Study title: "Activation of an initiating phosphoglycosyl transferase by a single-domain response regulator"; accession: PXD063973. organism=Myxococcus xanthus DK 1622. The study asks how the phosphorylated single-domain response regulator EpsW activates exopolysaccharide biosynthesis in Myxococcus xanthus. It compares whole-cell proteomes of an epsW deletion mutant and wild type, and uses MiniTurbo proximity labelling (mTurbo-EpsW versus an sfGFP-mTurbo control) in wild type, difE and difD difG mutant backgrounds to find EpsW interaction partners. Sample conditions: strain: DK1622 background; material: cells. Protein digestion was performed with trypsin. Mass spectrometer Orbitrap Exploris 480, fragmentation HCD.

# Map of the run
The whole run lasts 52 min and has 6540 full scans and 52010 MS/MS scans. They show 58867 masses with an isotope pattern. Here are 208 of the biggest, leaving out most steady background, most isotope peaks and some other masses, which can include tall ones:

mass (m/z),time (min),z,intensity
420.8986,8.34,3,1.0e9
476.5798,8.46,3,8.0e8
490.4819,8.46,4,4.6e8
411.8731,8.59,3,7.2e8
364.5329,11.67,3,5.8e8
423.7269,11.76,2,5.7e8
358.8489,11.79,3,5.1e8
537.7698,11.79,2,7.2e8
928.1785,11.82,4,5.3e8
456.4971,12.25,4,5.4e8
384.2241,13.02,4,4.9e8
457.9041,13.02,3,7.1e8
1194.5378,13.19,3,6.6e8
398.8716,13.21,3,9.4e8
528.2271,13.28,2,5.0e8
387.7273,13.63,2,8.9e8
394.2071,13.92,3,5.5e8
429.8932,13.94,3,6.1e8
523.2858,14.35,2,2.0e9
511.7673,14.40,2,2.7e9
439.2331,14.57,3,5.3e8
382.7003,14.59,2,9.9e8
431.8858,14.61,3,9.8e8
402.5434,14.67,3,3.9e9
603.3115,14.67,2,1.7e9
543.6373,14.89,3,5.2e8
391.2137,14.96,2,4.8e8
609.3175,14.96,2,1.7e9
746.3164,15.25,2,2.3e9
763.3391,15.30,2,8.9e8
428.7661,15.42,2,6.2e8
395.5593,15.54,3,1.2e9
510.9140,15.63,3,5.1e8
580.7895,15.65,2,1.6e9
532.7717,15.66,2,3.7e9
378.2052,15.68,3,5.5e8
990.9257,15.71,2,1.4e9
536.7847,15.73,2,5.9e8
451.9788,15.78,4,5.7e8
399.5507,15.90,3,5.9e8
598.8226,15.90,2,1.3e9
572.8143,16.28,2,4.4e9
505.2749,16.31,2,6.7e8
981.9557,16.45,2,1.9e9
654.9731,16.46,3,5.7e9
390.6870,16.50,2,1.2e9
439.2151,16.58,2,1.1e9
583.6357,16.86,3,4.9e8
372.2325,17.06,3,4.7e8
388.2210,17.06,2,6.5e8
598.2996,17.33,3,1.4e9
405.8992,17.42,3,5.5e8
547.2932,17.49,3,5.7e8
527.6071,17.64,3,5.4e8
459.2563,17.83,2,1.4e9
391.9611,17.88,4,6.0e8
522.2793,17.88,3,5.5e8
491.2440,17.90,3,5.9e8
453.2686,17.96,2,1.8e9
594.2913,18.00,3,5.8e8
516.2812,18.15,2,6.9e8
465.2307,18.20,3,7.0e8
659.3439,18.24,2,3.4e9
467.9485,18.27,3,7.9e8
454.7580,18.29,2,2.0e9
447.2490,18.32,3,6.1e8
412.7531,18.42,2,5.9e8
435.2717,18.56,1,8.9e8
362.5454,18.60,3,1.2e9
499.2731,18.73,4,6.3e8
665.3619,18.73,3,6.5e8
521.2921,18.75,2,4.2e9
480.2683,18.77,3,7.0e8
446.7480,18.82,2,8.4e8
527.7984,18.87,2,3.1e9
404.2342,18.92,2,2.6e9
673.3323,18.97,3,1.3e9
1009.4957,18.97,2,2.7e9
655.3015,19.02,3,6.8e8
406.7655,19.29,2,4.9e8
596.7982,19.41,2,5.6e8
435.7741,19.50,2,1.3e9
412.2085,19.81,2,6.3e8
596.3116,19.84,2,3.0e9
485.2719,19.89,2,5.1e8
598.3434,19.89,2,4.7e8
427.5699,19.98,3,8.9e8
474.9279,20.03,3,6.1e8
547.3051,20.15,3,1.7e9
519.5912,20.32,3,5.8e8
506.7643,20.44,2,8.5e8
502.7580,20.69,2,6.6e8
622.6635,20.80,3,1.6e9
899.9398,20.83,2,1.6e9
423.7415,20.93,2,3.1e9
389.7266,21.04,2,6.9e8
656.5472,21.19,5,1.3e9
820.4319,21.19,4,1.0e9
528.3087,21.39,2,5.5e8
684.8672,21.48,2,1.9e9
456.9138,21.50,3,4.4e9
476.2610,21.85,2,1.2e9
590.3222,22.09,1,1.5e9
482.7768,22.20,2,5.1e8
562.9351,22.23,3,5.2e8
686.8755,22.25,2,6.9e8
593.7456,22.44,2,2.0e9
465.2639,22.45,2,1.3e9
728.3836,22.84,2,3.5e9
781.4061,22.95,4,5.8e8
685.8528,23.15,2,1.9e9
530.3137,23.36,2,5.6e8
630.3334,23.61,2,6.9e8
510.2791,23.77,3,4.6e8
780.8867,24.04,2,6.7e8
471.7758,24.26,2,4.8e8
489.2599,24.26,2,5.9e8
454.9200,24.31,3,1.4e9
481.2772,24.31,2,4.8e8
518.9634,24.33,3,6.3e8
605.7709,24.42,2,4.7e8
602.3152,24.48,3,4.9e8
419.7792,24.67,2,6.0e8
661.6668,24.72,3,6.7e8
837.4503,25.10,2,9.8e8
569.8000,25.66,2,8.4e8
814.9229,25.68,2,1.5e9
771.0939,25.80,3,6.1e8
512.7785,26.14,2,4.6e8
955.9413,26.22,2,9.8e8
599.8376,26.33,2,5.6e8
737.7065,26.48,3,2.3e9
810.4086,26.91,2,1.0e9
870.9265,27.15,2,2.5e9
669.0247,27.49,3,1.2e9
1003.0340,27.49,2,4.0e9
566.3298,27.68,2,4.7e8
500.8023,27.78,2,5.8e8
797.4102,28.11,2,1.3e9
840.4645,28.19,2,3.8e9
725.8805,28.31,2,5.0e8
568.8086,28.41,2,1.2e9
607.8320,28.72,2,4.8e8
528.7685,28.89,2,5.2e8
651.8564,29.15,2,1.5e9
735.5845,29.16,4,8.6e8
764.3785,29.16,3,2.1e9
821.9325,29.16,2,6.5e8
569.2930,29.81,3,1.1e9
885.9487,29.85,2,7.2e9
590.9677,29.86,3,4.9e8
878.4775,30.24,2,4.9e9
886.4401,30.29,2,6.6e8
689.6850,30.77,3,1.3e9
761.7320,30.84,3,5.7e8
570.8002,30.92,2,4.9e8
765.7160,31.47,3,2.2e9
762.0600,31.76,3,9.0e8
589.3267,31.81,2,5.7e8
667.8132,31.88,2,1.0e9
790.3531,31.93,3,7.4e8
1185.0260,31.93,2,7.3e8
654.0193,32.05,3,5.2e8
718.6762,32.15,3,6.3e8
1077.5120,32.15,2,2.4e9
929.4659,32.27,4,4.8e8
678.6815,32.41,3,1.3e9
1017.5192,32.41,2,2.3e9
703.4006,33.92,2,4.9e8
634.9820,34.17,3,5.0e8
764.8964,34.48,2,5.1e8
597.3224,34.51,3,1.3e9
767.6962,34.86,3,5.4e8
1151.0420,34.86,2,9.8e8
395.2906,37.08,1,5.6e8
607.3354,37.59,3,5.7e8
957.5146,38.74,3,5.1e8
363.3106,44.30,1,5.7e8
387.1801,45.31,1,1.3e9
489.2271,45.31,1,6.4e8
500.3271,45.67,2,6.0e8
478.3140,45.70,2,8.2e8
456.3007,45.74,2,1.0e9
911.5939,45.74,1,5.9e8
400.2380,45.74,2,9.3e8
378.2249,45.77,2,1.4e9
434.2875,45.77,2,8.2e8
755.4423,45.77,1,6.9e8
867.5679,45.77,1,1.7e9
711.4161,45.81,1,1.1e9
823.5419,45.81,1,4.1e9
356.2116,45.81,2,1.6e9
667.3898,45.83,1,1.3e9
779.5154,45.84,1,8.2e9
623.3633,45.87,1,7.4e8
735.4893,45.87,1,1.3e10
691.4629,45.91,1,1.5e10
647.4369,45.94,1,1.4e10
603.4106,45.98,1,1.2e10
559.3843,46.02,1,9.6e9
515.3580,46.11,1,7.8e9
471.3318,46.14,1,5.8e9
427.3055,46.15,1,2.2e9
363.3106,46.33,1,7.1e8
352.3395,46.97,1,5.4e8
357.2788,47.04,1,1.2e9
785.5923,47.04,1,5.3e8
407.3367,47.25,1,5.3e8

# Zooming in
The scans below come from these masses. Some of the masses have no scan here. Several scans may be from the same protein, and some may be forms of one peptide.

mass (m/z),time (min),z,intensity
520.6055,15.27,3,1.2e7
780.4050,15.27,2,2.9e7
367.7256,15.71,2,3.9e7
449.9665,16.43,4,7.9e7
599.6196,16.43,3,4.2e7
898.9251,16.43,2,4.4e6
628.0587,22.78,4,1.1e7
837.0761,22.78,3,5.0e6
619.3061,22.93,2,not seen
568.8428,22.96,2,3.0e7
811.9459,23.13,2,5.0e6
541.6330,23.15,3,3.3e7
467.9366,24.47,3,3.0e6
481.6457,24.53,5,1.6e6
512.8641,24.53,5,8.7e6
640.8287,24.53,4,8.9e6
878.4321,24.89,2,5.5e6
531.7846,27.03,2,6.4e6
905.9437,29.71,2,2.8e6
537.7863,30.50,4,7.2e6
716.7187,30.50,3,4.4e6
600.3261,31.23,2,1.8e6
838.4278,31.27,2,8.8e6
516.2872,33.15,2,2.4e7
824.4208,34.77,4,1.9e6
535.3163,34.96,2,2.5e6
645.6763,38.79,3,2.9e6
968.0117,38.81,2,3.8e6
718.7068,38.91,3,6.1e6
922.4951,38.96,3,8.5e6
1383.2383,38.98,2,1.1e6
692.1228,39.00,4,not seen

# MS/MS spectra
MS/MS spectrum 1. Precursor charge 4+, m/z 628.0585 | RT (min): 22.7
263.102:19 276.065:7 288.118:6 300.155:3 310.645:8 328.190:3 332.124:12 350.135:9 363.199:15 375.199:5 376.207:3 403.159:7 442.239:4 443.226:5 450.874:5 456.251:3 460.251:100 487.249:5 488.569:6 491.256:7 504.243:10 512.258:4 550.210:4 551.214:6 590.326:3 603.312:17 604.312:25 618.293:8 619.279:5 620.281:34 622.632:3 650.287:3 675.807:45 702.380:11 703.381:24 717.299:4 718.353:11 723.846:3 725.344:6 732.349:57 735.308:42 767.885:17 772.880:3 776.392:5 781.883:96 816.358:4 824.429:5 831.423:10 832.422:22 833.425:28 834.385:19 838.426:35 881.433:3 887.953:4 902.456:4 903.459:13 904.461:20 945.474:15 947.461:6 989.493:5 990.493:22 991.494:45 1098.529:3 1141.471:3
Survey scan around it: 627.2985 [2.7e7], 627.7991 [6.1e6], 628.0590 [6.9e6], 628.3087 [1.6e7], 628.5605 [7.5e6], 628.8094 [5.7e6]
Ions assigned:
276.065  int(DC[Carbamidomethyl])
300.155  b3
310.645  y5^2+
328.190  int(DLV)
332.124  int(GEY-H2O)
350.135  int(GEY)
363.199  y3
442.239  y4-H2O
443.226  y4-NH3
450.874  b11^3+
460.251  y4
488.569  b12^3+
618.293  b10^2+
620.281  y5
675.807  b11^2+
717.299  y6-H2O
732.349  b12^2+
735.308  y6
772.880  b13-H2O^2+
781.883  b13^2+
834.385  y7
838.426  b14^2+
887.953  b15^2+
945.474  b16^2+
947.461  y8
1098.529  b9
Ranking:
  LGEYLHEQQHDLVIVDC[Carbamidomethyl]PSTR | 99%
Source protein: arsenite-transporting ATPase (MXAN_4294, Q1D4F4)

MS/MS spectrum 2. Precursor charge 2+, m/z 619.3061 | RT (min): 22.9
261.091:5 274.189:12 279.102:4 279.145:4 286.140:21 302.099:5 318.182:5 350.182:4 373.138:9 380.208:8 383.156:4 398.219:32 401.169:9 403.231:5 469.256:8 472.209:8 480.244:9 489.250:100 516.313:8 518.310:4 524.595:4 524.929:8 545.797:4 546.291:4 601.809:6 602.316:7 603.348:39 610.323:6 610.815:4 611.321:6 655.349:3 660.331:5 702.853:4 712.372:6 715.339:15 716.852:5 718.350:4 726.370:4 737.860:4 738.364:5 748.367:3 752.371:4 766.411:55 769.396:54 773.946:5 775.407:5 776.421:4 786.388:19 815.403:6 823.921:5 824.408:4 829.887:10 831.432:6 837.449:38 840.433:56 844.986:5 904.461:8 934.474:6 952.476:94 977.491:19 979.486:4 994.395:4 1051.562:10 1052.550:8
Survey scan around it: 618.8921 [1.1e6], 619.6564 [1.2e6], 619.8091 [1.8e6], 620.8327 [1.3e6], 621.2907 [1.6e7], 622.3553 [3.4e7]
Ions assigned:
274.189  y2
286.140  b3
383.156  b4-H2O
401.169  b4
403.231  y3
472.209  b5
516.313  y4
603.348  y5
766.411  y6
837.449  y7
934.474  y8-H2O
952.476  y8
Ranking:
  DAVDAYSLEVR | 99%
Source protein: arsenite-transporting ATPase (MXAN_4294, Q1D4F4)

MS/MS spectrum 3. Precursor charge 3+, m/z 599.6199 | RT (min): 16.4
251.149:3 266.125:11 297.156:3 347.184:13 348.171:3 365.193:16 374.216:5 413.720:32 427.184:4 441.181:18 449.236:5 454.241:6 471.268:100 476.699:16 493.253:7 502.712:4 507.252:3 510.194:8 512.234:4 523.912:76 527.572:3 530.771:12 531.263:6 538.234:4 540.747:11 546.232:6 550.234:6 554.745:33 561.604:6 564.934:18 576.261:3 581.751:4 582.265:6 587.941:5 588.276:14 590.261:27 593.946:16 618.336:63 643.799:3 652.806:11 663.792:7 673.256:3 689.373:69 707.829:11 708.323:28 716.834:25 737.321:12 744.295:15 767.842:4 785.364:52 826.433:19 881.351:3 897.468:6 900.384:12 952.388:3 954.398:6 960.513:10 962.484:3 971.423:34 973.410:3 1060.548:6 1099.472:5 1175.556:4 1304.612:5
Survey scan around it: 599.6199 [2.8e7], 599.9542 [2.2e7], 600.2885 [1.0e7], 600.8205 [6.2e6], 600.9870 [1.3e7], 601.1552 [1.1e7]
Ions assigned:
251.149  int(IH)
266.125  int(HQ)
297.156  int(PGAA)
347.184  b3-H2O
348.171  b3-NH3
365.193  b3
374.216  y4
413.720  y8^2+
449.236  y9^2+
454.241  y5-NH3
471.268  y5
493.253  b4
510.194  int(HQED)
523.912  y14^3+
530.771  y10^2+
546.232  b9-NH3^2+
554.745  b9^2+
561.604  y15^3+
581.751  b10-NH3^2+
590.261  b10^2+
593.946  p-NH3^3+
618.336  y6
643.799  y12-H2O^2+
652.806  y12^2+
663.792  b11^2+
689.373  y7
707.829  y13-H2O^2+
708.323  y13-NH3^2+
716.834  y13^2+
737.321  b6
767.842  b14-NH3^2+
785.364  y14^2+
826.433  y8
897.468  y9
900.384  b7
954.398  b8-NH3
971.423  b8
1175.556  y11
1304.612  y12
Ranking:
  NIHQEDYAHAFPGAAR | 99%
Source protein: UDP-N-acetylmuramate:L-alanyl-gamma-D-glutamyl-meso-diaminopimelate ligase (mpl, Q1DB17)

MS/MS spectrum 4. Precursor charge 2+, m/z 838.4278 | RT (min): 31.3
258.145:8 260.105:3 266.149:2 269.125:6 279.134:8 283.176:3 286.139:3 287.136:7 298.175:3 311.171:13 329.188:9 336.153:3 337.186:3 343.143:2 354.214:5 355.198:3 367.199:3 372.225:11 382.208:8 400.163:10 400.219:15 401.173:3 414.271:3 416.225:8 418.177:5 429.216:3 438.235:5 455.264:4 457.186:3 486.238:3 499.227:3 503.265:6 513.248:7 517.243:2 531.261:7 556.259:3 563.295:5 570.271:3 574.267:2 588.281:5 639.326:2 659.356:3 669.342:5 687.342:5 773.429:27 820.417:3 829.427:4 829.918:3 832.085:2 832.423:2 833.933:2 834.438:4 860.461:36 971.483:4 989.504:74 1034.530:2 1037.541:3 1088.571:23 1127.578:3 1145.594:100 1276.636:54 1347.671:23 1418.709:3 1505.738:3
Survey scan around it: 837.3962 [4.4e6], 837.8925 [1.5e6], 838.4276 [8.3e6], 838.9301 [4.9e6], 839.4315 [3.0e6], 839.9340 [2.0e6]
Ions assigned:
258.145  b3
260.105  int(AMG)
286.139  int(GVE)
298.175  int(SPL)
311.171  b4-H2O
372.225  a5
382.208  b5-H2O
400.219  b5
416.225  y4
503.265  a6
513.248  b6-H2O
531.261  b6
563.295  y5
570.271  b7-H2O
588.281  b7
659.356  y6-NH3
669.342  b8-H2O
687.342  b8
773.429  y7
829.427  p-H2O^2+
829.918  p-NH3^2+
860.461  y8
989.504  y9
1088.571  y10
1127.578  y11-H2O
1145.594  y11
1276.636  y12
1347.671  b14
1418.709  y14
1505.738  y15
Ranking:
  GLSAAMGVESPLFSGPR | 99%
Source protein: arsenite-transporting ATPase (MXAN_4294, Q1D4F4)

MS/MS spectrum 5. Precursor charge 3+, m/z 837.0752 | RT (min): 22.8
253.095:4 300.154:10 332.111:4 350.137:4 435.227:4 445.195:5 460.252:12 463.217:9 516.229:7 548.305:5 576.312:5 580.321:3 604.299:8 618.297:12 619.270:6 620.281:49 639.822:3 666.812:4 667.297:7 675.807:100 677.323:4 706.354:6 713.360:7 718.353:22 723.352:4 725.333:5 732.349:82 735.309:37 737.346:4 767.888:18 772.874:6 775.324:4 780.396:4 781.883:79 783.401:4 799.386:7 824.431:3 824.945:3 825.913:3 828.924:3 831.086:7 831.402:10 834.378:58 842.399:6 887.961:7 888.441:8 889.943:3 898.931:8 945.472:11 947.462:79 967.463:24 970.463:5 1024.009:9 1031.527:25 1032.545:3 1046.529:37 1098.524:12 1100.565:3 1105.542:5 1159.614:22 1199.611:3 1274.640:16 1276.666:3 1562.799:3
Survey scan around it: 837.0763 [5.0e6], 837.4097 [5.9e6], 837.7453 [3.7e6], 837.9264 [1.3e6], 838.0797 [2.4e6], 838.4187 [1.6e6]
Same neutral mass as scan 1, at another charge and at about the same time. Recurring here: that scan's b13^2+, b15^2+, b16^2+, y4, y5, y6, y7 and y8.
Ions assigned:
253.095  int(HD)
300.154  b3
350.137  int(GEY)
435.227  a4
460.252  y4
463.217  b4
618.297  b10^2+
620.281  y5
667.297  b11-NH3^2+
675.807  b11^2+
706.354  y12^2+
713.360  b6
732.349  b12^2+
735.309  y6
772.874  b13-H2O^2+
781.883  b13^2+
799.386  y20^3+
831.402  p-NH3^3+
834.378  y7
842.399  b7
887.961  b15^2+
898.931  y15^2+
945.472  b16^2+
947.462  y8
967.463  y16^2+
970.463  b8
1024.009  y17^2+
1046.529  y9
1098.524  b9
1105.542  y18^2+
1159.614  y10
1274.640  y11
Ranking:
  LGEYLHEQQHDLVIVDC[Carbamidomethyl]PSTR | 99%
Source protein: arsenite-transporting ATPase (MXAN_4294, Q1D4F4)

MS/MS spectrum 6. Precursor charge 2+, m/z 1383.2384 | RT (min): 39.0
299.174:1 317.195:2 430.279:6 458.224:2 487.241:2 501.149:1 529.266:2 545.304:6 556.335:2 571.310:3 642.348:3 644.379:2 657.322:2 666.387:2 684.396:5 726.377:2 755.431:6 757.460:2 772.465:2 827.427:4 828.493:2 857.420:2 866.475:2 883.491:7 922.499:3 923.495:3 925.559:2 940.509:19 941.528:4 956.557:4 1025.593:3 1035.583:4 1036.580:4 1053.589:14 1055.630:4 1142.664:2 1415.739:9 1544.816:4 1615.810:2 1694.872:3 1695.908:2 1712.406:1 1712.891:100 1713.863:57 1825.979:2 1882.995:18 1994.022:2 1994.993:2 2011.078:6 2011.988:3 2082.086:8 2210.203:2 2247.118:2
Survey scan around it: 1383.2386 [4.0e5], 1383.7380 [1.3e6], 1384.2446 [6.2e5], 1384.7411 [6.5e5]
Ions assigned:
299.174  int(QGI)
317.195  y3
430.279  y4
458.224  int(TDLQ)
545.304  y5
556.335  b5
644.379  y6
666.387  b6-H2O
684.396  b6
755.431  b7
757.460  y7
828.493  y8
866.475  b8-NH3
883.491  b8
922.499  b9-H2O
923.495  b9-NH3
940.509  b9
956.557  y9
1035.583  b10-H2O
1036.580  b10-NH3
1053.589  b10
1055.630  y10
1415.739  y14
1544.816  y15
1615.810  y16
1694.872  y17-H2O
1712.891  y17
1825.979  y18
1882.995  y19
1994.022  y20-NH3
2011.078  y20
2082.086  y21
Ranking:
  LITDLQAQGIPAEGSTDVQALVDLAAR | 99%
Source protein: UDP-N-acetylmuramate:L-alanyl-gamma-D-glutamyl-meso-diaminopimelate ligase (mpl, Q1DB17)

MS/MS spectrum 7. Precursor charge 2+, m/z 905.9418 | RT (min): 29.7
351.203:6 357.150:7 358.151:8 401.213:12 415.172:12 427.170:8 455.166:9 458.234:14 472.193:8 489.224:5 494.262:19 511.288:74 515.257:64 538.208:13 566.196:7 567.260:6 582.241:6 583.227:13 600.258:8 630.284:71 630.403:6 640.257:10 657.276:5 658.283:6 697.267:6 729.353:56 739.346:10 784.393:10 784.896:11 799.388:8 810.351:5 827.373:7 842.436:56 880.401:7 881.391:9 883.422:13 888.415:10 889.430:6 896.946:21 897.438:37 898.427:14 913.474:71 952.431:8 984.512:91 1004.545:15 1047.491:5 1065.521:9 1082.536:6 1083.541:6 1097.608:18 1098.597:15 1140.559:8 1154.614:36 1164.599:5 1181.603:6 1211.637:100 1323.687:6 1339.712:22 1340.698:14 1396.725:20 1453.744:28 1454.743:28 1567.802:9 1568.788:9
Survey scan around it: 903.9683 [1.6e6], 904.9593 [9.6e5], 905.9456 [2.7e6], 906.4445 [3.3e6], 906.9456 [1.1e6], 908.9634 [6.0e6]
Ions assigned:
357.150  int(NGGQ)
358.151  b3
401.213  y3
415.172  b4
455.166  b5-NH3
458.234  y4
472.193  b5
515.257  y5
582.241  b6-H2O
583.227  b6-NH3
600.258  b6
630.284  y6
657.276  b7
697.267  b8-NH3
729.353  y7
784.393  y17^2+
784.896  y17^2+ isotope
799.388  a9
810.351  b9-NH3
827.373  b9
842.436  y8
880.401  b10-H2O
881.391  b10-NH3
896.946  p-H2O^2+
897.438  p-NH3^2+
898.427  b10
913.474  y9
952.431  b11-NH3
984.512  y10
1065.521  b12-NH3
1082.536  b12
1083.541  b12 isotope
1097.608  y11
1154.614  y12
1181.603  b13
1211.637  y13
1339.712  y14
1396.725  y15
1453.744  y16
1454.743  y16 isotope
Ranking:
  GWNGGQGGLAALVDGGPER | 99%
Source protein: arsenite-transporting ATPase (MXAN_4294, Q1D4F4)

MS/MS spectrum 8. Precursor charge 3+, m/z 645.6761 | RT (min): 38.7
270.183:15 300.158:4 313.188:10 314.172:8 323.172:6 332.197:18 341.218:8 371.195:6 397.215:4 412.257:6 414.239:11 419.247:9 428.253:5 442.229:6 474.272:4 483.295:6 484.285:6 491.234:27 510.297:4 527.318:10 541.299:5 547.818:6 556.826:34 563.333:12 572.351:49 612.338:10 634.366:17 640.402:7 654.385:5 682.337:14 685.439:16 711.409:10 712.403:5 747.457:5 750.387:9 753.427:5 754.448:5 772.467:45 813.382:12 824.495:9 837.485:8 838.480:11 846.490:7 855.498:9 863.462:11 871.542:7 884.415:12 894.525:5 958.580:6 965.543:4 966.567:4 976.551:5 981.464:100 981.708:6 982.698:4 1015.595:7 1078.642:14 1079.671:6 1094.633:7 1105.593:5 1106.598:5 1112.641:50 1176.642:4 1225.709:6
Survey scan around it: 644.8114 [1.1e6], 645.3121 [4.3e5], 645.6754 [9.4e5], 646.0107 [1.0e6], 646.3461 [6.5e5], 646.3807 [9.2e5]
Ions assigned:
313.188  int(ALQ)
397.215  b4-NH3
414.239  b4
428.253  int(LNTV)
491.234  y8^2+
510.297  b5-NH3
527.318  b5
640.402  b6
682.337  y5
754.448  b7
813.382  y6
837.485  b8-H2O
838.480  b8-NH3
855.498  b8
884.415  y7
981.464  y8
Ranking:
  TALQLLNTVPAMSWYAR | 99%
Source protein: arsenite-transporting ATPase (MXAN_4294, Q1D4F4)
Likely interfering peptide: GLVAAAEVLPGSVSLGNLIR (3+), giving b3 270.183, b4 341.218, b5 412.257, b6 483.295, y5 572.351, b7 612.338, y6 685.439, b8 711.409, y7 772.467, b9 824.495, y8 871.542, y10 1015.595, y11 1112.641

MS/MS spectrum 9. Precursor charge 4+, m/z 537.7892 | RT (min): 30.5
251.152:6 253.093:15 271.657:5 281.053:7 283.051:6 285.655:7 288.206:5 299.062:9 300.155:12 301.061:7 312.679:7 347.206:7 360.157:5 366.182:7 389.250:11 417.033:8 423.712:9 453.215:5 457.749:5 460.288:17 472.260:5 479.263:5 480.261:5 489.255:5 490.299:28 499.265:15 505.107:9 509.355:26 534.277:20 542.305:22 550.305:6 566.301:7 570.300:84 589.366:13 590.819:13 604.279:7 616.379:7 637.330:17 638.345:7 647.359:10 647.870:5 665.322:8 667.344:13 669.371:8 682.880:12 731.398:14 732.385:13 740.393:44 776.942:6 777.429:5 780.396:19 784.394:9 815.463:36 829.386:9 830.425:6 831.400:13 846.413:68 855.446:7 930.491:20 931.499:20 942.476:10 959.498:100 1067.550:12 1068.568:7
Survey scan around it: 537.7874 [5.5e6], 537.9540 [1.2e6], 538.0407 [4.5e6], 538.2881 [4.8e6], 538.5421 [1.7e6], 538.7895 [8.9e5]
Ions assigned:
251.152  int(LH)
285.655  b5^2+
288.206  y2
300.155  int(DAL)
389.250  y3
479.263  int(LLHD)
490.299  y4
499.265  b4
534.277  y9^2+
542.305  a5
570.300  b5
589.366  y5
590.819  y10^2+
647.359  y11^2+
667.344  b12^2+
669.371  b6
682.880  y12^2+
731.398  y13-H2O^2+
740.393  y13^2+
780.396  b14^2+
784.394  b7
815.463  y7
930.491  y8
931.499  y8 isotope
1067.550  y9
Ranking:
  DRLNAVDALLHDPEVTTLR | 99%
Source protein: arsenite-transporting ATPase (MXAN_4294, Q1D4F4)
Likely interfering peptide: DHSIIAPFDGVITAR (3+), giving b2 253.093, y3 347.206, y4 460.288, y6 616.379, b6 637.330

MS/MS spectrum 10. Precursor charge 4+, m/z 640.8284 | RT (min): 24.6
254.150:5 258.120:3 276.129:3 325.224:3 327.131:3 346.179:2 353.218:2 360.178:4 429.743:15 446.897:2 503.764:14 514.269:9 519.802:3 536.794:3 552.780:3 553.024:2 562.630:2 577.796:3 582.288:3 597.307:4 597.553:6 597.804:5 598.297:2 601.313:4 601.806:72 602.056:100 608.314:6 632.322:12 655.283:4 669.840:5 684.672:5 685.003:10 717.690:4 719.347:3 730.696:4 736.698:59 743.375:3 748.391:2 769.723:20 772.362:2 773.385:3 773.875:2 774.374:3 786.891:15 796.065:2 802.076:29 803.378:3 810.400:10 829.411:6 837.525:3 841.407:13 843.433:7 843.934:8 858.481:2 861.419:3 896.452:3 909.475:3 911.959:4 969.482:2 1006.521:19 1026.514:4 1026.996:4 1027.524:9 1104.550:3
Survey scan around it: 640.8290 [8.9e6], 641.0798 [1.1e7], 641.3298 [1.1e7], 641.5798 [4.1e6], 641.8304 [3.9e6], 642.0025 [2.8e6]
Ions assigned:
254.150  b3
325.224  a4
353.218  b4
429.743  y7^2+
446.897  y11^3+
536.794  y9^2+
562.630  y14^3+
582.288  int(PVGVND)
601.313  y10^2+
601.806  y21^4+
602.056  y21^4+ isotope
608.314  y15^3+
669.840  y11^2+
684.672  y17^3+
685.003  y17^3+ isotope
717.690  y18^3+
736.698  y19^3+
743.375  y12^2+
769.723  y20^3+
786.891  y13^2+
796.065  b22^3+
802.076  y21^3+
843.433  y14^2+
843.934  y14^2+ isotope
858.481  y7
911.959  y15^2+
969.482  y16^2+
1026.514  y17^2+
1104.550  y19^2+
Ranking:
  GVPVGVNDHLSFHEVDVGEELRR | 99%
Source protein: arsenite-transporting ATPase (MXAN_4294, Q1D4F4)

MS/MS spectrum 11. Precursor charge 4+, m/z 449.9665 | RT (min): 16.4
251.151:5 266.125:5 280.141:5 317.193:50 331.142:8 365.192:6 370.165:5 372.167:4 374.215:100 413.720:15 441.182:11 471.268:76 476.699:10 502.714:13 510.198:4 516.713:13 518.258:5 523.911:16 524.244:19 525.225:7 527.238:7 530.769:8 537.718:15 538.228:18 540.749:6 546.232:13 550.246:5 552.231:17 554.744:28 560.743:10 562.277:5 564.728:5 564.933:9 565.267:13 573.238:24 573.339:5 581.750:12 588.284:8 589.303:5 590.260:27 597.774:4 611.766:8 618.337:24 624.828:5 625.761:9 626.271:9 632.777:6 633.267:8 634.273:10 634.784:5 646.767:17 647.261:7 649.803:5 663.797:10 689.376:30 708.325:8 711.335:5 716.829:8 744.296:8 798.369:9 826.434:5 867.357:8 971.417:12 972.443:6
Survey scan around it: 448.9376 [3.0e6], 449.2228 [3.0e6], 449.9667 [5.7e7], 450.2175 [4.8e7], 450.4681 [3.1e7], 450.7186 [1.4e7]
Same neutral mass as scan 3, at another charge and at about the same time. Shared peaks include that scan's y5, y6, y7, y8, y8^2+, y10^2+, y13^2+ and y14^3+.
Ions assigned:
251.151  int(IH)
266.125  int(HQ)
280.141  int(AHA)
317.193  y3
365.192  b3
370.165  b9^3+
372.167  int(YAH)
374.215  y4
413.720  y8^2+
471.268  y5
510.198  int(HQED)
523.911  y14^3+
524.244  y14^3+ isotope
530.769  y10^2+
546.232  b9-NH3^2+
554.744  b9^2+
581.750  b10-NH3^2+
588.284  y11^2+
590.260  b10^2+
618.337  y6
663.797  b11^2+
689.376  y7
708.325  y13-NH3^2+
716.829  y13^2+
826.434  y8
971.417  b8
Ranking:
  NIHQEDYAHAFPGAAR | 99%
Source protein: UDP-N-acetylmuramate:L-alanyl-gamma-D-glutamyl-meso-diaminopimelate ligase (mpl, Q1DB17)

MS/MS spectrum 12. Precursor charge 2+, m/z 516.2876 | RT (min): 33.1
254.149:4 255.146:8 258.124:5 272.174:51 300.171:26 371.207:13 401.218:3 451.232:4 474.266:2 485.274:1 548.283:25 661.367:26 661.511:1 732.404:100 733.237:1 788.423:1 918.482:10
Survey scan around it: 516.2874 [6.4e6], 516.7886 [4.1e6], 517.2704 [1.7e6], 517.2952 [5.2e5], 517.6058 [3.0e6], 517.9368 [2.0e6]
Ions assigned:
255.146  y2-NH3
258.124  int(WA)
272.174  y2
300.171  b2
371.207  b3
401.218  y3
451.232  y7-NH3^2+
548.283  y4
661.367  y5
732.404  y6
918.482  y7
Ranking:
  LWAIFEPR | 99%
Source protein: UDP-N-acetylmuramate:L-alanyl-gamma-D-glutamyl-meso-diaminopimelate ligase (mpl, Q1DB17)

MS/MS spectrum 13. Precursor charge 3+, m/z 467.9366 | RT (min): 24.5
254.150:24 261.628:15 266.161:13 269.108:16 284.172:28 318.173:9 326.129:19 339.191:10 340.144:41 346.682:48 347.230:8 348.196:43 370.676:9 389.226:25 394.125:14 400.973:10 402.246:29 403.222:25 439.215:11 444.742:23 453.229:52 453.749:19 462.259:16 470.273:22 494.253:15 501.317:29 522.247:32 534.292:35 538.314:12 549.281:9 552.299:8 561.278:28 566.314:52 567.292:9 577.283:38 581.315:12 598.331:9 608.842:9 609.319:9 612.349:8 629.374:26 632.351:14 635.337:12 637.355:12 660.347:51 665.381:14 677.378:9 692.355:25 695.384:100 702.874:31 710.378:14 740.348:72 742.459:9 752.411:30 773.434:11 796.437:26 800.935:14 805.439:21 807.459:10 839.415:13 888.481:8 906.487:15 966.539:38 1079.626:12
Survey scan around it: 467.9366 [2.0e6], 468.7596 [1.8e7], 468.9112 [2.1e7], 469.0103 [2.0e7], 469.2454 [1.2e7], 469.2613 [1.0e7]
Ions assigned:
402.246  y4
462.259  p-NH3^3+
501.317  y5
561.278  b5
612.349  y6-NH3
629.374  y6
632.351  a6
660.347  b6
742.459  y7
773.434  b7
Ranking:
  RGAEFVIQVGAVR | 90%
Source protein: arsenite-transporting ATPase (MXAN_4294, Q1D4F4)
Likely interfering peptide: MHALIVYDDLSK (3+), giving b2 269.108, b3 340.144, y3 347.230, b4 453.229, b5 566.314, y5 577.283, b6 665.381, y6 740.348, y7 839.415

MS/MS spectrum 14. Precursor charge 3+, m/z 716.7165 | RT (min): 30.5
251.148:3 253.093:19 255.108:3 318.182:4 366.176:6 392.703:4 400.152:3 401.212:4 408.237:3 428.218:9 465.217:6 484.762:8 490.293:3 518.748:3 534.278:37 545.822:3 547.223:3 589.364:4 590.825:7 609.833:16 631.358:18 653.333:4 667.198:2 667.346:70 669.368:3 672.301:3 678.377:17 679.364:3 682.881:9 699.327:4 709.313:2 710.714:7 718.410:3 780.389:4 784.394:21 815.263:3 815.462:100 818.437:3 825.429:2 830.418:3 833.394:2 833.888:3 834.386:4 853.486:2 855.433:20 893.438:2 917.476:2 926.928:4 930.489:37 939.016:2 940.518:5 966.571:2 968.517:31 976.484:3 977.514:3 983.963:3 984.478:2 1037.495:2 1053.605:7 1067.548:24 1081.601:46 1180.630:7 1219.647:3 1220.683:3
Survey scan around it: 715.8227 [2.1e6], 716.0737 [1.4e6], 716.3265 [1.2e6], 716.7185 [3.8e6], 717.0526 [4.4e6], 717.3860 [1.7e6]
The same neutral mass as scan 9, at another charge and at about the same time. Shared peaks include that scan's y4, y5, y7, y8, y9, y9^2+, y10^2+ and y12^2+.
Ions assigned:
251.148  int(LH)
253.093  int(HD)
255.108  b2-NH3
366.176  int(LHD)
392.703  b7^2+
408.237  y7^2+
428.218  b8^2+
484.762  b9^2+
490.293  y4
534.278  y9^2+
589.364  y5
590.825  y10^2+
609.833  b11^2+
667.346  b12^2+
669.368  b6
678.377  y18^3+
682.881  y12^2+
710.714  p-H2O^3+
718.410  y6
780.389  b14^2+
784.394  b7
815.462  y7
855.433  b8
930.489  y8
939.016  y17^2+
940.518  a9
968.517  b9
1053.605  a10
1067.548  y9
1081.601  b10
1180.630  y10
Ranking:
  DRLNAVDALLHDPEVTTLR | 99%
Source protein: arsenite-transporting ATPase (MXAN_4294, Q1D4F4)

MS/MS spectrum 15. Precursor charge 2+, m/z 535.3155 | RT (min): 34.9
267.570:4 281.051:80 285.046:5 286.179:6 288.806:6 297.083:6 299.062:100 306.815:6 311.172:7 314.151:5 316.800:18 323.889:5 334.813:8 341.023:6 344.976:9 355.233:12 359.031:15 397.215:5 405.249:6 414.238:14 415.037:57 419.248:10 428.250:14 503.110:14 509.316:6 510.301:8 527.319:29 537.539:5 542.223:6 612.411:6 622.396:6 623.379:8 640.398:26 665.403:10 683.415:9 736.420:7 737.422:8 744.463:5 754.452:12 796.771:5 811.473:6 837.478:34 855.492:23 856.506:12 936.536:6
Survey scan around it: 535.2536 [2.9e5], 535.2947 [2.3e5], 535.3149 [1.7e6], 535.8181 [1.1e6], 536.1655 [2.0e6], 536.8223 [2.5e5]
Relative to scan 8, the neutral mass is about 865.39 Da lighter. The peaks in common include that scan's b4, b5, b6, b7 and b8.
Ions assigned:
286.179  b3
355.233  int(LQL)
397.215  b4-NH3
414.238  b4
428.250  int(LNTV)
509.316  b5-H2O
510.301  b5-NH3
527.319  b5
612.411  a6
622.396  b6-H2O
623.379  b6-NH3
640.398  b6
737.422  b7-NH3
754.452  b7
837.478  b8-H2O
855.492  b8
936.536  b9-H2O
Ranking:
  TALQLLNTVP | 99%
Source protein: arsenite-transporting ATPase (MXAN_4294, Q1D4F4)

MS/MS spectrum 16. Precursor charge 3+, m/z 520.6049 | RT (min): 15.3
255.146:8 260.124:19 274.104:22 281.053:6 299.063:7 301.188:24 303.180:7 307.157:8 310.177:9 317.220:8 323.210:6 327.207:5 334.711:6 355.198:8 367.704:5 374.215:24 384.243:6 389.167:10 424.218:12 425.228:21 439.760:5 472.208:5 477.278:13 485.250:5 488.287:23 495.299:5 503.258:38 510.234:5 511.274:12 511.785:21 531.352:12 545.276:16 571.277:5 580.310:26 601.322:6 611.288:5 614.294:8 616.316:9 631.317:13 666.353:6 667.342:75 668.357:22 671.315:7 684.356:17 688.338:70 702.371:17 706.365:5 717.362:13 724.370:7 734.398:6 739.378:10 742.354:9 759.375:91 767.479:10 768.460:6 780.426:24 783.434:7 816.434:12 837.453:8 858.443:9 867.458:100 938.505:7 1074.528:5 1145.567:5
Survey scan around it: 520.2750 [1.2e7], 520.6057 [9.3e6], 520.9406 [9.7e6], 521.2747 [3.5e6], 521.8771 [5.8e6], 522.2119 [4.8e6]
Ions assigned:
303.180  y2
307.157  y5-H2O^2+
374.215  y3
389.167  int(TTAD)
485.250  y4-H2O
503.258  y4
601.322  b6
614.294  y5-NH3
631.317  y5
671.315  y6-NH3
684.356  b7-H2O
688.338  y6
702.371  b7
742.354  y7-NH3
759.375  y7
858.443  y8
1074.528  y10
Ranking:
  LVTTADTVAGQEAQR | 99%
Source protein: arsenite-transporting ATPase (MXAN_4294, Q1D4F4)
Likely interfering peptide: SGEVHTLLGK (2+), giving b3 274.104, y3 317.220, b5 510.234, y5 531.352, y7 767.479, b8 837.453

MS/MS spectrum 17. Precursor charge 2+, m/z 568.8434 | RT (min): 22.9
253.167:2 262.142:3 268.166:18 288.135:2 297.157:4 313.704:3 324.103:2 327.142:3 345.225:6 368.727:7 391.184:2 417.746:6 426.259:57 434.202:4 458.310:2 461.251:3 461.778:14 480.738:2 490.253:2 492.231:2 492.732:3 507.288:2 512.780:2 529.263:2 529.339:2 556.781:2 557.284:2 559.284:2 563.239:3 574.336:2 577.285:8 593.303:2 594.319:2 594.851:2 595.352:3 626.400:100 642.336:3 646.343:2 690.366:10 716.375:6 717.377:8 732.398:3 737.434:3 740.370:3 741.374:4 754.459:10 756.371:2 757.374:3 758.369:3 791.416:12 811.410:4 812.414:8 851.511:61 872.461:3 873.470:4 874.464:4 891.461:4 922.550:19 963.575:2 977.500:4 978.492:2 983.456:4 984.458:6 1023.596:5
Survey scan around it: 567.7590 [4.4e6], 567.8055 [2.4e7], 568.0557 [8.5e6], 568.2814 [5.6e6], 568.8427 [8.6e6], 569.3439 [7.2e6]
Ions assigned:
268.166  b3-H2O
297.157  int(APQ)
313.704  y6^2+
345.225  y3
417.746  y8-NH3^2+
426.259  y8^2+
458.310  y4
461.778  y9^2+
626.400  y6
737.434  y7-NH3
754.459  y7
851.511  y8
922.550  y9
1023.596  y10
Ranking:
  LTAPQPALGIR | 99%
Source protein: arsenite-transporting ATPase (MXAN_4294, Q1D4F4)
Likely interfering peptide: IRFPSDVGLGIKPVSHEGSDR (4+), giving y4 434.202, b6 716.375, b8 872.461, y9 983.456

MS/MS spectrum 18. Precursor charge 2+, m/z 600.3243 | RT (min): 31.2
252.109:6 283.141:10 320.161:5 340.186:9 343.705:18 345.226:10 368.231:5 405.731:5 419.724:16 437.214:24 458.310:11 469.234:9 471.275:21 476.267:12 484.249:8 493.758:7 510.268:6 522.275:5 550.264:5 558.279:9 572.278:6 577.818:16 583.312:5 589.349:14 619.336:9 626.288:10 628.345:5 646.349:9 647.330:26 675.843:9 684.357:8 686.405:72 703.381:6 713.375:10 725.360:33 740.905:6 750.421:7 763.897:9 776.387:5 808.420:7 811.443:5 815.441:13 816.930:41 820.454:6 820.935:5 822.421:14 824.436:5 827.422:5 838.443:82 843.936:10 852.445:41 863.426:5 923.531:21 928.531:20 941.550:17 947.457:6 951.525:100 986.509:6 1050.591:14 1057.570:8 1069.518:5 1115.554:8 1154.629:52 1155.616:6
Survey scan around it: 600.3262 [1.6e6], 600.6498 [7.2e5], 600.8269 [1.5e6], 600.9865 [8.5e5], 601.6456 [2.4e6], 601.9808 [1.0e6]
Ions assigned:
419.724  b8^2+
437.214  b4-NH3
476.267  b9^2+
626.288  b6
725.360  b7
838.443  b8
923.531  a9
951.525  b9
1050.591  b10
Ranking:
  EARPGDVLLVM | 95%
Source protein: UDP-N-acetylmuramate:L-alanyl-gamma-D-glutamyl-meso-diaminopimelate ligase (mpl, Q1DB17)

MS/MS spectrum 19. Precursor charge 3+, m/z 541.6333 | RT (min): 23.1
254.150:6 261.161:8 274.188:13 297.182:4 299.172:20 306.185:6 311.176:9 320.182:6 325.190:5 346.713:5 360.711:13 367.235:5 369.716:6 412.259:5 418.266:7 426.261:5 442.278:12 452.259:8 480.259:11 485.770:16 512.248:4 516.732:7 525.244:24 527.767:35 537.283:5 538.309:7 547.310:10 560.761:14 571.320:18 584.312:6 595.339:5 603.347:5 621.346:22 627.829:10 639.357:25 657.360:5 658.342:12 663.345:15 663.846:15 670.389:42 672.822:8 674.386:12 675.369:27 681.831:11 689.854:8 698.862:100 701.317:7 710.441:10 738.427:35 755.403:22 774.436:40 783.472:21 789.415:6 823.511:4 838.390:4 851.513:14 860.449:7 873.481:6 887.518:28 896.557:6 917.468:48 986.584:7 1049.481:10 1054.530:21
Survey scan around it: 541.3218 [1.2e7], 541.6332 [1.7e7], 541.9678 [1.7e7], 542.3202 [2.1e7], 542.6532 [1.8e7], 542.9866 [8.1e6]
Ions assigned:
274.188  y2
527.767  y10^2+
584.312  y11^2+
603.347  y5
627.829  y12^2+
657.360  y6-NH3
663.345  y13^2+
663.846  y13^2+ isotope
674.386  y6
675.369  b14^2+
689.854  y14-H2O^2+
698.862  y14^2+
755.403  y15^2+
789.415  y7
860.449  y8
917.468  y9
1054.530  y10
Ranking:
  LLAASLHGADASLEVR | 99%
Source protein: arsenite-transporting ATPase (MXAN_4294, Q1D4F4)
Likely interfering peptide: GRGPVATVLVQEGTLK (3+), giving y4 418.266, b6 538.309, y5 547.310, b7 639.357, b8 738.427, y7 774.436, b9 851.513, y8 887.518, y9 986.584

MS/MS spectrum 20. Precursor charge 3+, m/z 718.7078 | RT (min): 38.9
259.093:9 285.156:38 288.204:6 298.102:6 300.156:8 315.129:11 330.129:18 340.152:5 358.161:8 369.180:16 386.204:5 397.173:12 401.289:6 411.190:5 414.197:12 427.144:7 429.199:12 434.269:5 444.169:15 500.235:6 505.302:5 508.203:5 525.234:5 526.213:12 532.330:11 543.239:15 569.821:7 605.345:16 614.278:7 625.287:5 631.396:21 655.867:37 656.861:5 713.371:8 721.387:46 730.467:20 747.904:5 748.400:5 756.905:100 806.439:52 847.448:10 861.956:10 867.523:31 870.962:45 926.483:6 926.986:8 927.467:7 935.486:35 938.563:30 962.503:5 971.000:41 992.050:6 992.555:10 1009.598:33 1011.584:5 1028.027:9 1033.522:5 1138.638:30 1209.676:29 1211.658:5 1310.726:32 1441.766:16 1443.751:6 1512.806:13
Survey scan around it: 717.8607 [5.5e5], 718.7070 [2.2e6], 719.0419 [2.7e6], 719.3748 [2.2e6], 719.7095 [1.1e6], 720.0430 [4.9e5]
Ions assigned:
259.093  int(EE)
285.156  b3
288.204  y2
300.156  int(EVA)
315.129  int(NAE)
330.129  int(AEE)
340.152  int(EEV-H2O)
358.161  int(EEV)
386.204  a4
397.173  b4-NH3
401.289  y3
414.197  b4
429.199  int(AEEV)
434.269  y7^2+
505.302  y9^2+
525.234  b5-H2O
526.213  b5-NH3
532.330  y4
543.239  b5
569.821  y10^2+
605.345  y11^2+
625.287  b6-NH3
631.396  y5
655.867  y12^2+
721.387  y13^2+
730.467  y6
747.904  y14-H2O^2+
748.400  y14-NH3^2+
756.905  y14^2+
806.439  y15^2+
861.956  y16-H2O^2+
867.523  y7
870.962  y16^2+
926.483  y17-H2O^2+
926.986  y17-H2O^2+ isotope
935.486  y17^2+
938.563  y8
971.000  y18^2+
1009.598  y9
1028.027  y19^2+
1138.638  y10
1209.676  y11
1310.726  y12
1441.766  y13
1512.806  y14
Ranking:
  VNAEEVAMTAEAAHVVMLLR | 99%
Source protein: arsenite-transporting ATPase (MXAN_4294, Q1D4F4)

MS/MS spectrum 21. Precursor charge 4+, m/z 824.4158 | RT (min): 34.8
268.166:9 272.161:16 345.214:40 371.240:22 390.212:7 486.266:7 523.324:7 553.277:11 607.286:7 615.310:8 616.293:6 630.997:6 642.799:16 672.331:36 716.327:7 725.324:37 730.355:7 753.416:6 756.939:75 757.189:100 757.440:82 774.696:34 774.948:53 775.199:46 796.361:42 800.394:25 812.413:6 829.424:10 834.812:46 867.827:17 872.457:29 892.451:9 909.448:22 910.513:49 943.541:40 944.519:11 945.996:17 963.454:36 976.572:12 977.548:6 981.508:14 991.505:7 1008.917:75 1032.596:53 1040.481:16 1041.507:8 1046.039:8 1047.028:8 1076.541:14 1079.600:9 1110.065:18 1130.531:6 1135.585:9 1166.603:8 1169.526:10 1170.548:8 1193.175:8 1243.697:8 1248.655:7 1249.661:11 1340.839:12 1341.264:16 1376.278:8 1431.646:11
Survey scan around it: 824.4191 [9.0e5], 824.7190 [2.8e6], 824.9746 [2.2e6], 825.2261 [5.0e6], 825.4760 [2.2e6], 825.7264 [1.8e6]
Ions assigned:
371.240  y3
486.266  y4
615.310  y5
630.997  b17^3+
672.331  y6
800.394  y7
872.457  b16^2+
945.996  b17^2+
963.454  y8
981.508  b18^2+
991.505  b9
1046.039  b19^2+
1076.541  y9
1110.065  b20^2+
1166.603  b21^2+
Ranking:
  VPHQAMEVVGEKPLEVFAEQLYQGEDPVR | 90%
Source protein: arsenite-transporting ATPase (MXAN_4294, Q1D4F4)
Likely interfering peptide: MATANQLVDADTAEMIAGDYGWK (3+), giving y3 390.212, y4 553.277, y6 725.324, b7 730.355, y7 796.361, b8 829.424, y8 909.448, y9 1040.481, y10 1169.526, b14 1431.646

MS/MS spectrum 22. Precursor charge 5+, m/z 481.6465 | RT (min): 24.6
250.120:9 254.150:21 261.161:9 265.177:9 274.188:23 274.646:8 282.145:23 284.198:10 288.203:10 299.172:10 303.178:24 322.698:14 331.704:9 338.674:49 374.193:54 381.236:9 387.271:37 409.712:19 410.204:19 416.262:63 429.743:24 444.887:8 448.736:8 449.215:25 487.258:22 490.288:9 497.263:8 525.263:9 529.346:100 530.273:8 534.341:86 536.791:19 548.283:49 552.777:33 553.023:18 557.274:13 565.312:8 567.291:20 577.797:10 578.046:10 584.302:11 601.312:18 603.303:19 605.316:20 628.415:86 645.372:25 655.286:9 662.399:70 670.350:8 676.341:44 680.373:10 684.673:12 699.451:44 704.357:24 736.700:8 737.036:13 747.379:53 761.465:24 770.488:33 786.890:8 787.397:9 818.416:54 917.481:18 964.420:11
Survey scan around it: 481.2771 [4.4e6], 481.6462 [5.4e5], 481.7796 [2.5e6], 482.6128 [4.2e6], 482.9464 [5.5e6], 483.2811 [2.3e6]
Relative to scan 10, the neutral mass is about 156.09 Da lighter. The two peak together, so the shorter may have broken off the longer in the ion source. The peaks in common include scan 10's y7^2+, y9^2+, y10^2+, y13^2+, y17^3+ and y19^3+.
Ions assigned:
254.150  b3
429.743  y7^2+
444.887  b12^3+
487.258  y8^2+
525.263  b10-NH3^2+
536.791  y9^2+
601.312  y10^2+
684.673  y17^3+
736.700  y19^3+
737.036  y19^3+ isotope
786.890  y13^2+
787.397  y13^2+ isotope
Ranking:
  PVGVNDHLSFHEVDVGEELRR | 90%
Source protein: arsenite-transporting ATPase (MXAN_4294, Q1D4F4)

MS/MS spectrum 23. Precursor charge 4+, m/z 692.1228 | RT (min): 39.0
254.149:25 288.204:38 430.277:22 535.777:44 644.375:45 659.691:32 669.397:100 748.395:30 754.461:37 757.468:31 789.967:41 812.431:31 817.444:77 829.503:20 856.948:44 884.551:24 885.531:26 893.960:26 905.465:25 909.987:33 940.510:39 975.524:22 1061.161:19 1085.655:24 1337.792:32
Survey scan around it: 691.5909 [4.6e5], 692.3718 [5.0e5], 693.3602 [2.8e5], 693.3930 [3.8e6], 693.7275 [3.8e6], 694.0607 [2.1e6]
Same neutral mass as scan 6, in a different charge state and at about the same time. Recurring here: that scan's b9, y4, y6 and y7.
Ions assigned:
430.277  y4
644.375  y6
757.468  y7
856.948  y17^2+
940.510  b9
Ranking:
  LITDLQAQGIPAEGSTDVQALVDLAAR | 60%
Source protein: UDP-N-acetylmuramate:L-alanyl-gamma-D-glutamyl-meso-diaminopimelate ligase (mpl, Q1DB17), if the peptide is right

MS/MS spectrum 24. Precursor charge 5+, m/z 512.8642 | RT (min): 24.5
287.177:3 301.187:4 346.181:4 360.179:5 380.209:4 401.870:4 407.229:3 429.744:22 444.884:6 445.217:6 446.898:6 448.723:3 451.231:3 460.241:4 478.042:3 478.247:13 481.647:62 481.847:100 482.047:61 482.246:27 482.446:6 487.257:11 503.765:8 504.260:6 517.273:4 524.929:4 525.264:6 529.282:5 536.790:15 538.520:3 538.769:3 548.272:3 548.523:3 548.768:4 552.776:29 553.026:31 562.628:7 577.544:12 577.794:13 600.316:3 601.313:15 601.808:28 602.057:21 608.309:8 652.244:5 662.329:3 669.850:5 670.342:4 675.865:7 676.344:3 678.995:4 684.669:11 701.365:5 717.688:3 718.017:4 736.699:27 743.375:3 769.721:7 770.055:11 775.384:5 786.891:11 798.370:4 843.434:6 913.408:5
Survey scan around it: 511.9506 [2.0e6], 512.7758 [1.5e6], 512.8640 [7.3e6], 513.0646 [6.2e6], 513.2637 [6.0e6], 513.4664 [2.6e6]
The same neutral mass as scan 10, in a different charge state and at about the same time. The peaks in common include scan 10's y13^2+, y14^2+, y14^3+, y15^3+, y17^3+, y18^3+, y19^3+ and y20^3+.
Ions assigned:
287.177  y4^2+
380.209  y6^2+
429.744  y7^2+
446.898  y11^3+
478.247  y8-H2O^2+
481.647  y21^5+
481.847  y21^5+ isotope
482.047  y21^5+ 2nd isotope
482.246  y21^5+ 3rd isotope
487.257  y8^2+
524.929  y13^3+
525.264  y13^3+ isotope
536.790  y9^2+
562.628  y14^3+
601.313  y10^2+
608.309  y15^3+
684.669  y17^3+
717.688  y18^3+
718.017  y18^3+ isotope
736.699  y19^3+
743.375  y12^2+
769.721  y20^3+
770.055  y20^3+ isotope
786.891  y13^2+
843.434  y14^2+
Ranking:
  GVPVGVNDHLSFHEVDVGEELRR | 99%
Source protein: arsenite-transporting ATPase (MXAN_4294, Q1D4F4)

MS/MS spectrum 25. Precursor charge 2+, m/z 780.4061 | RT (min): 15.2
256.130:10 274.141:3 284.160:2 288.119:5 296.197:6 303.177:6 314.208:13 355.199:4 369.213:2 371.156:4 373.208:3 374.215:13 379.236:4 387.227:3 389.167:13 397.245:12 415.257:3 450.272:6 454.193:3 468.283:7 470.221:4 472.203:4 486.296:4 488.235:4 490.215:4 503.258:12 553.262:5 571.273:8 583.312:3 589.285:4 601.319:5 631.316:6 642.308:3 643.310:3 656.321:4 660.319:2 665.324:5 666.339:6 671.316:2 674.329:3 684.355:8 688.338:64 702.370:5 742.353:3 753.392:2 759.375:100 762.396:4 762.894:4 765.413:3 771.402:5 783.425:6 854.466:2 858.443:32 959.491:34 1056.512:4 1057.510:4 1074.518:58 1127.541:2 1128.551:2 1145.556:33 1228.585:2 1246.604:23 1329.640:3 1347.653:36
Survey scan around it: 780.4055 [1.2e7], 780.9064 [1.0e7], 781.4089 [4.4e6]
The same neutral mass as scan 16, at another charge and at about the same time. Shared peaks include that scan's y2, y3, y4, y5, y6, y7, y8 and y10.
Ions assigned:
256.130  int(TTA-H2O)
274.141  int(TTA)
288.119  int(TAD)
296.197  b3-H2O
303.177  y2
314.208  b3
373.208  int(VTTA)
374.215  y3
389.167  int(TTAD)
397.245  b4-H2O
415.257  b4
468.283  b5-H2O
486.296  b5
503.258  y4
583.312  b6-H2O
601.319  b6
631.316  y5
665.324  y13-H2O^2+
671.316  y6-NH3
674.329  y13^2+
684.355  b7-H2O
688.338  y6
702.370  b7
742.353  y7-NH3
759.375  y7
771.402  p-H2O^2+
783.425  b8-H2O
854.466  b9-H2O
858.443  y8
959.491  y9
1056.512  y10-H2O
1057.510  y10-H2O isotope
1074.518  y10
1127.541  y11-H2O
1128.551  y11-H2O isotope
1145.556  y11
1228.585  y12-H2O
1246.604  y12
1329.640  y13-H2O
1347.653  y13
Ranking:
  LVTTADTVAGQEAQR | 99%
Source protein: arsenite-transporting ATPase (MXAN_4294, Q1D4F4)

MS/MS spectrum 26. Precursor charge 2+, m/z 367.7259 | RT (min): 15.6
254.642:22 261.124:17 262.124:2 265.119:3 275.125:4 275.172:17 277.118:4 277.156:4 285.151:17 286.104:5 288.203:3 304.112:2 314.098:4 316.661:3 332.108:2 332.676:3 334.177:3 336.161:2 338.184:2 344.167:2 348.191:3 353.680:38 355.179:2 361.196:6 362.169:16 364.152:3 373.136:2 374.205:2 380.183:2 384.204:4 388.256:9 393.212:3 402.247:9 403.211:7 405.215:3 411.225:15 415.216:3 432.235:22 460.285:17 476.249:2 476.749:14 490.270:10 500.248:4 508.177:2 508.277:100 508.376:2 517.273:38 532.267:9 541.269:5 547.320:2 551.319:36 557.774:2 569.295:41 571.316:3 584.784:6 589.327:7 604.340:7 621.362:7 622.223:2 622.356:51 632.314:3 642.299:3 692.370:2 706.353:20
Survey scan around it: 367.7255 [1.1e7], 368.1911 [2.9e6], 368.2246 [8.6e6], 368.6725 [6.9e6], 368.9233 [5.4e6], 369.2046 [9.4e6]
Ions assigned: none made
Ranking: no peptide assigned

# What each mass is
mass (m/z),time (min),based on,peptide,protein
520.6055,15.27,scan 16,LVTTADTVAGQEAQR,arsenite-transporting ATPase (Q1D4F4)
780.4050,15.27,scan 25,LVTTADTVAGQEAQR,arsenite-transporting ATPase (Q1D4F4)
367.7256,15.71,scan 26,unknown,-
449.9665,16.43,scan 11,NIHQEDYAHAFPGAAR,mpl
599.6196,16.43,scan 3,NIHQEDYAHAFPGAAR,mpl
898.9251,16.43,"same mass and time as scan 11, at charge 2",NIHQEDYAHAFPGAAR,mpl
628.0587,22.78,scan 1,LGEYLHEQQHDLVIVDC[Carbamidomethyl]PSTR,arsenite-transporting ATPase (Q1D4F4)
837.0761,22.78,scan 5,LGEYLHEQQHDLVIVDC[Carbamidomethyl]PSTR,arsenite-transporting ATPase (Q1D4F4)
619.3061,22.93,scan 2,DAVDAYSLEVR,arsenite-transporting ATPase (Q1D4F4)
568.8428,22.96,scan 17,LTAPQPALGIR,arsenite-transporting ATPase (Q1D4F4)
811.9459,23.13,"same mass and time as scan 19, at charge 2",LLAASLHGADASLEVR,arsenite-transporting ATPase (Q1D4F4)
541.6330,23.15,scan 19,LLAASLHGADASLEVR,arsenite-transporting ATPase (Q1D4F4)
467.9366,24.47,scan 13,RGAEFVIQVGAVR,arsenite-transporting ATPase (Q1D4F4)
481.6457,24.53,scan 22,PVGVNDHLSFHEVDVGEELRR,arsenite-transporting ATPase (Q1D4F4)
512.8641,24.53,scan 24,GVPVGVNDHLSFHEVDVGEELRR,arsenite-transporting ATPase (Q1D4F4)
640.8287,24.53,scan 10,GVPVGVNDHLSFHEVDVGEELRR,arsenite-transporting ATPase (Q1D4F4)
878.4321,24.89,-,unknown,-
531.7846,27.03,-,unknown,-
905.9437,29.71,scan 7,GWNGGQGGLAALVDGGPER,arsenite-transporting ATPase (Q1D4F4)
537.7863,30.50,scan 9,DRLNAVDALLHDPEVTTLR,arsenite-transporting ATPase (Q1D4F4)
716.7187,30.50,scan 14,DRLNAVDALLHDPEVTTLR,arsenite-transporting ATPase (Q1D4F4)
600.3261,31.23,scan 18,EARPGDVLLVM,mpl
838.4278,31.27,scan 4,GLSAAMGVESPLFSGPR,arsenite-transporting ATPase (Q1D4F4)
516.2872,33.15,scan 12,LWAIFEPR,mpl
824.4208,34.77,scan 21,VPHQAMEVVGEKPLEVFAEQLYQGEDPVR,arsenite-transporting ATPase (Q1D4F4)
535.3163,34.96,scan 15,TALQLLNTVP,arsenite-transporting ATPase (Q1D4F4)
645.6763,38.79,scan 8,TALQLLNTVPAMSWYAR,arsenite-transporting ATPase (Q1D4F4)
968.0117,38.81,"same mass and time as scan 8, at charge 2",TALQLLNTVPAMSWYAR,arsenite-transporting ATPase (Q1D4F4)
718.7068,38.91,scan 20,VNAEEVAMTAEAAHVVMLLR,arsenite-transporting ATPase (Q1D4F4)
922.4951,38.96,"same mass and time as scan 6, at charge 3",LITDLQAQGIPAEGSTDVQALVDLAAR,mpl
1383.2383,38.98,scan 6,LITDLQAQGIPAEGSTDVQALVDLAAR,mpl
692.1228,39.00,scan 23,LITDLQAQGIPAEGSTDVQALVDLAAR (uncertain),"mpl, if the peptide is right"

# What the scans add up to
- Scans 1, 2, 4, 5, 7, 8, 9, 10, 13, 14, 15, 16, 17, 19, 20, 21, 22, 24 and 25: 15 peptides of arsenite-transporting ATPase (MXAN_4294, Q1D4F4). These scans cover residues 43-159, 173-222, 276-315, 317-327 and 341-353 of its 387 residues.
- Scans 3, 6, 11, 12 and 18: 4 peptides of UDP-N-acetylmuramate:L-alanyl-gamma-D-glutamyl-meso-diaminopimelate ligase (mpl, Q1DB17). These scans cover residues 361-368, 375-390 and 413-450 of its 474 residues. Scan 23 may belong here too.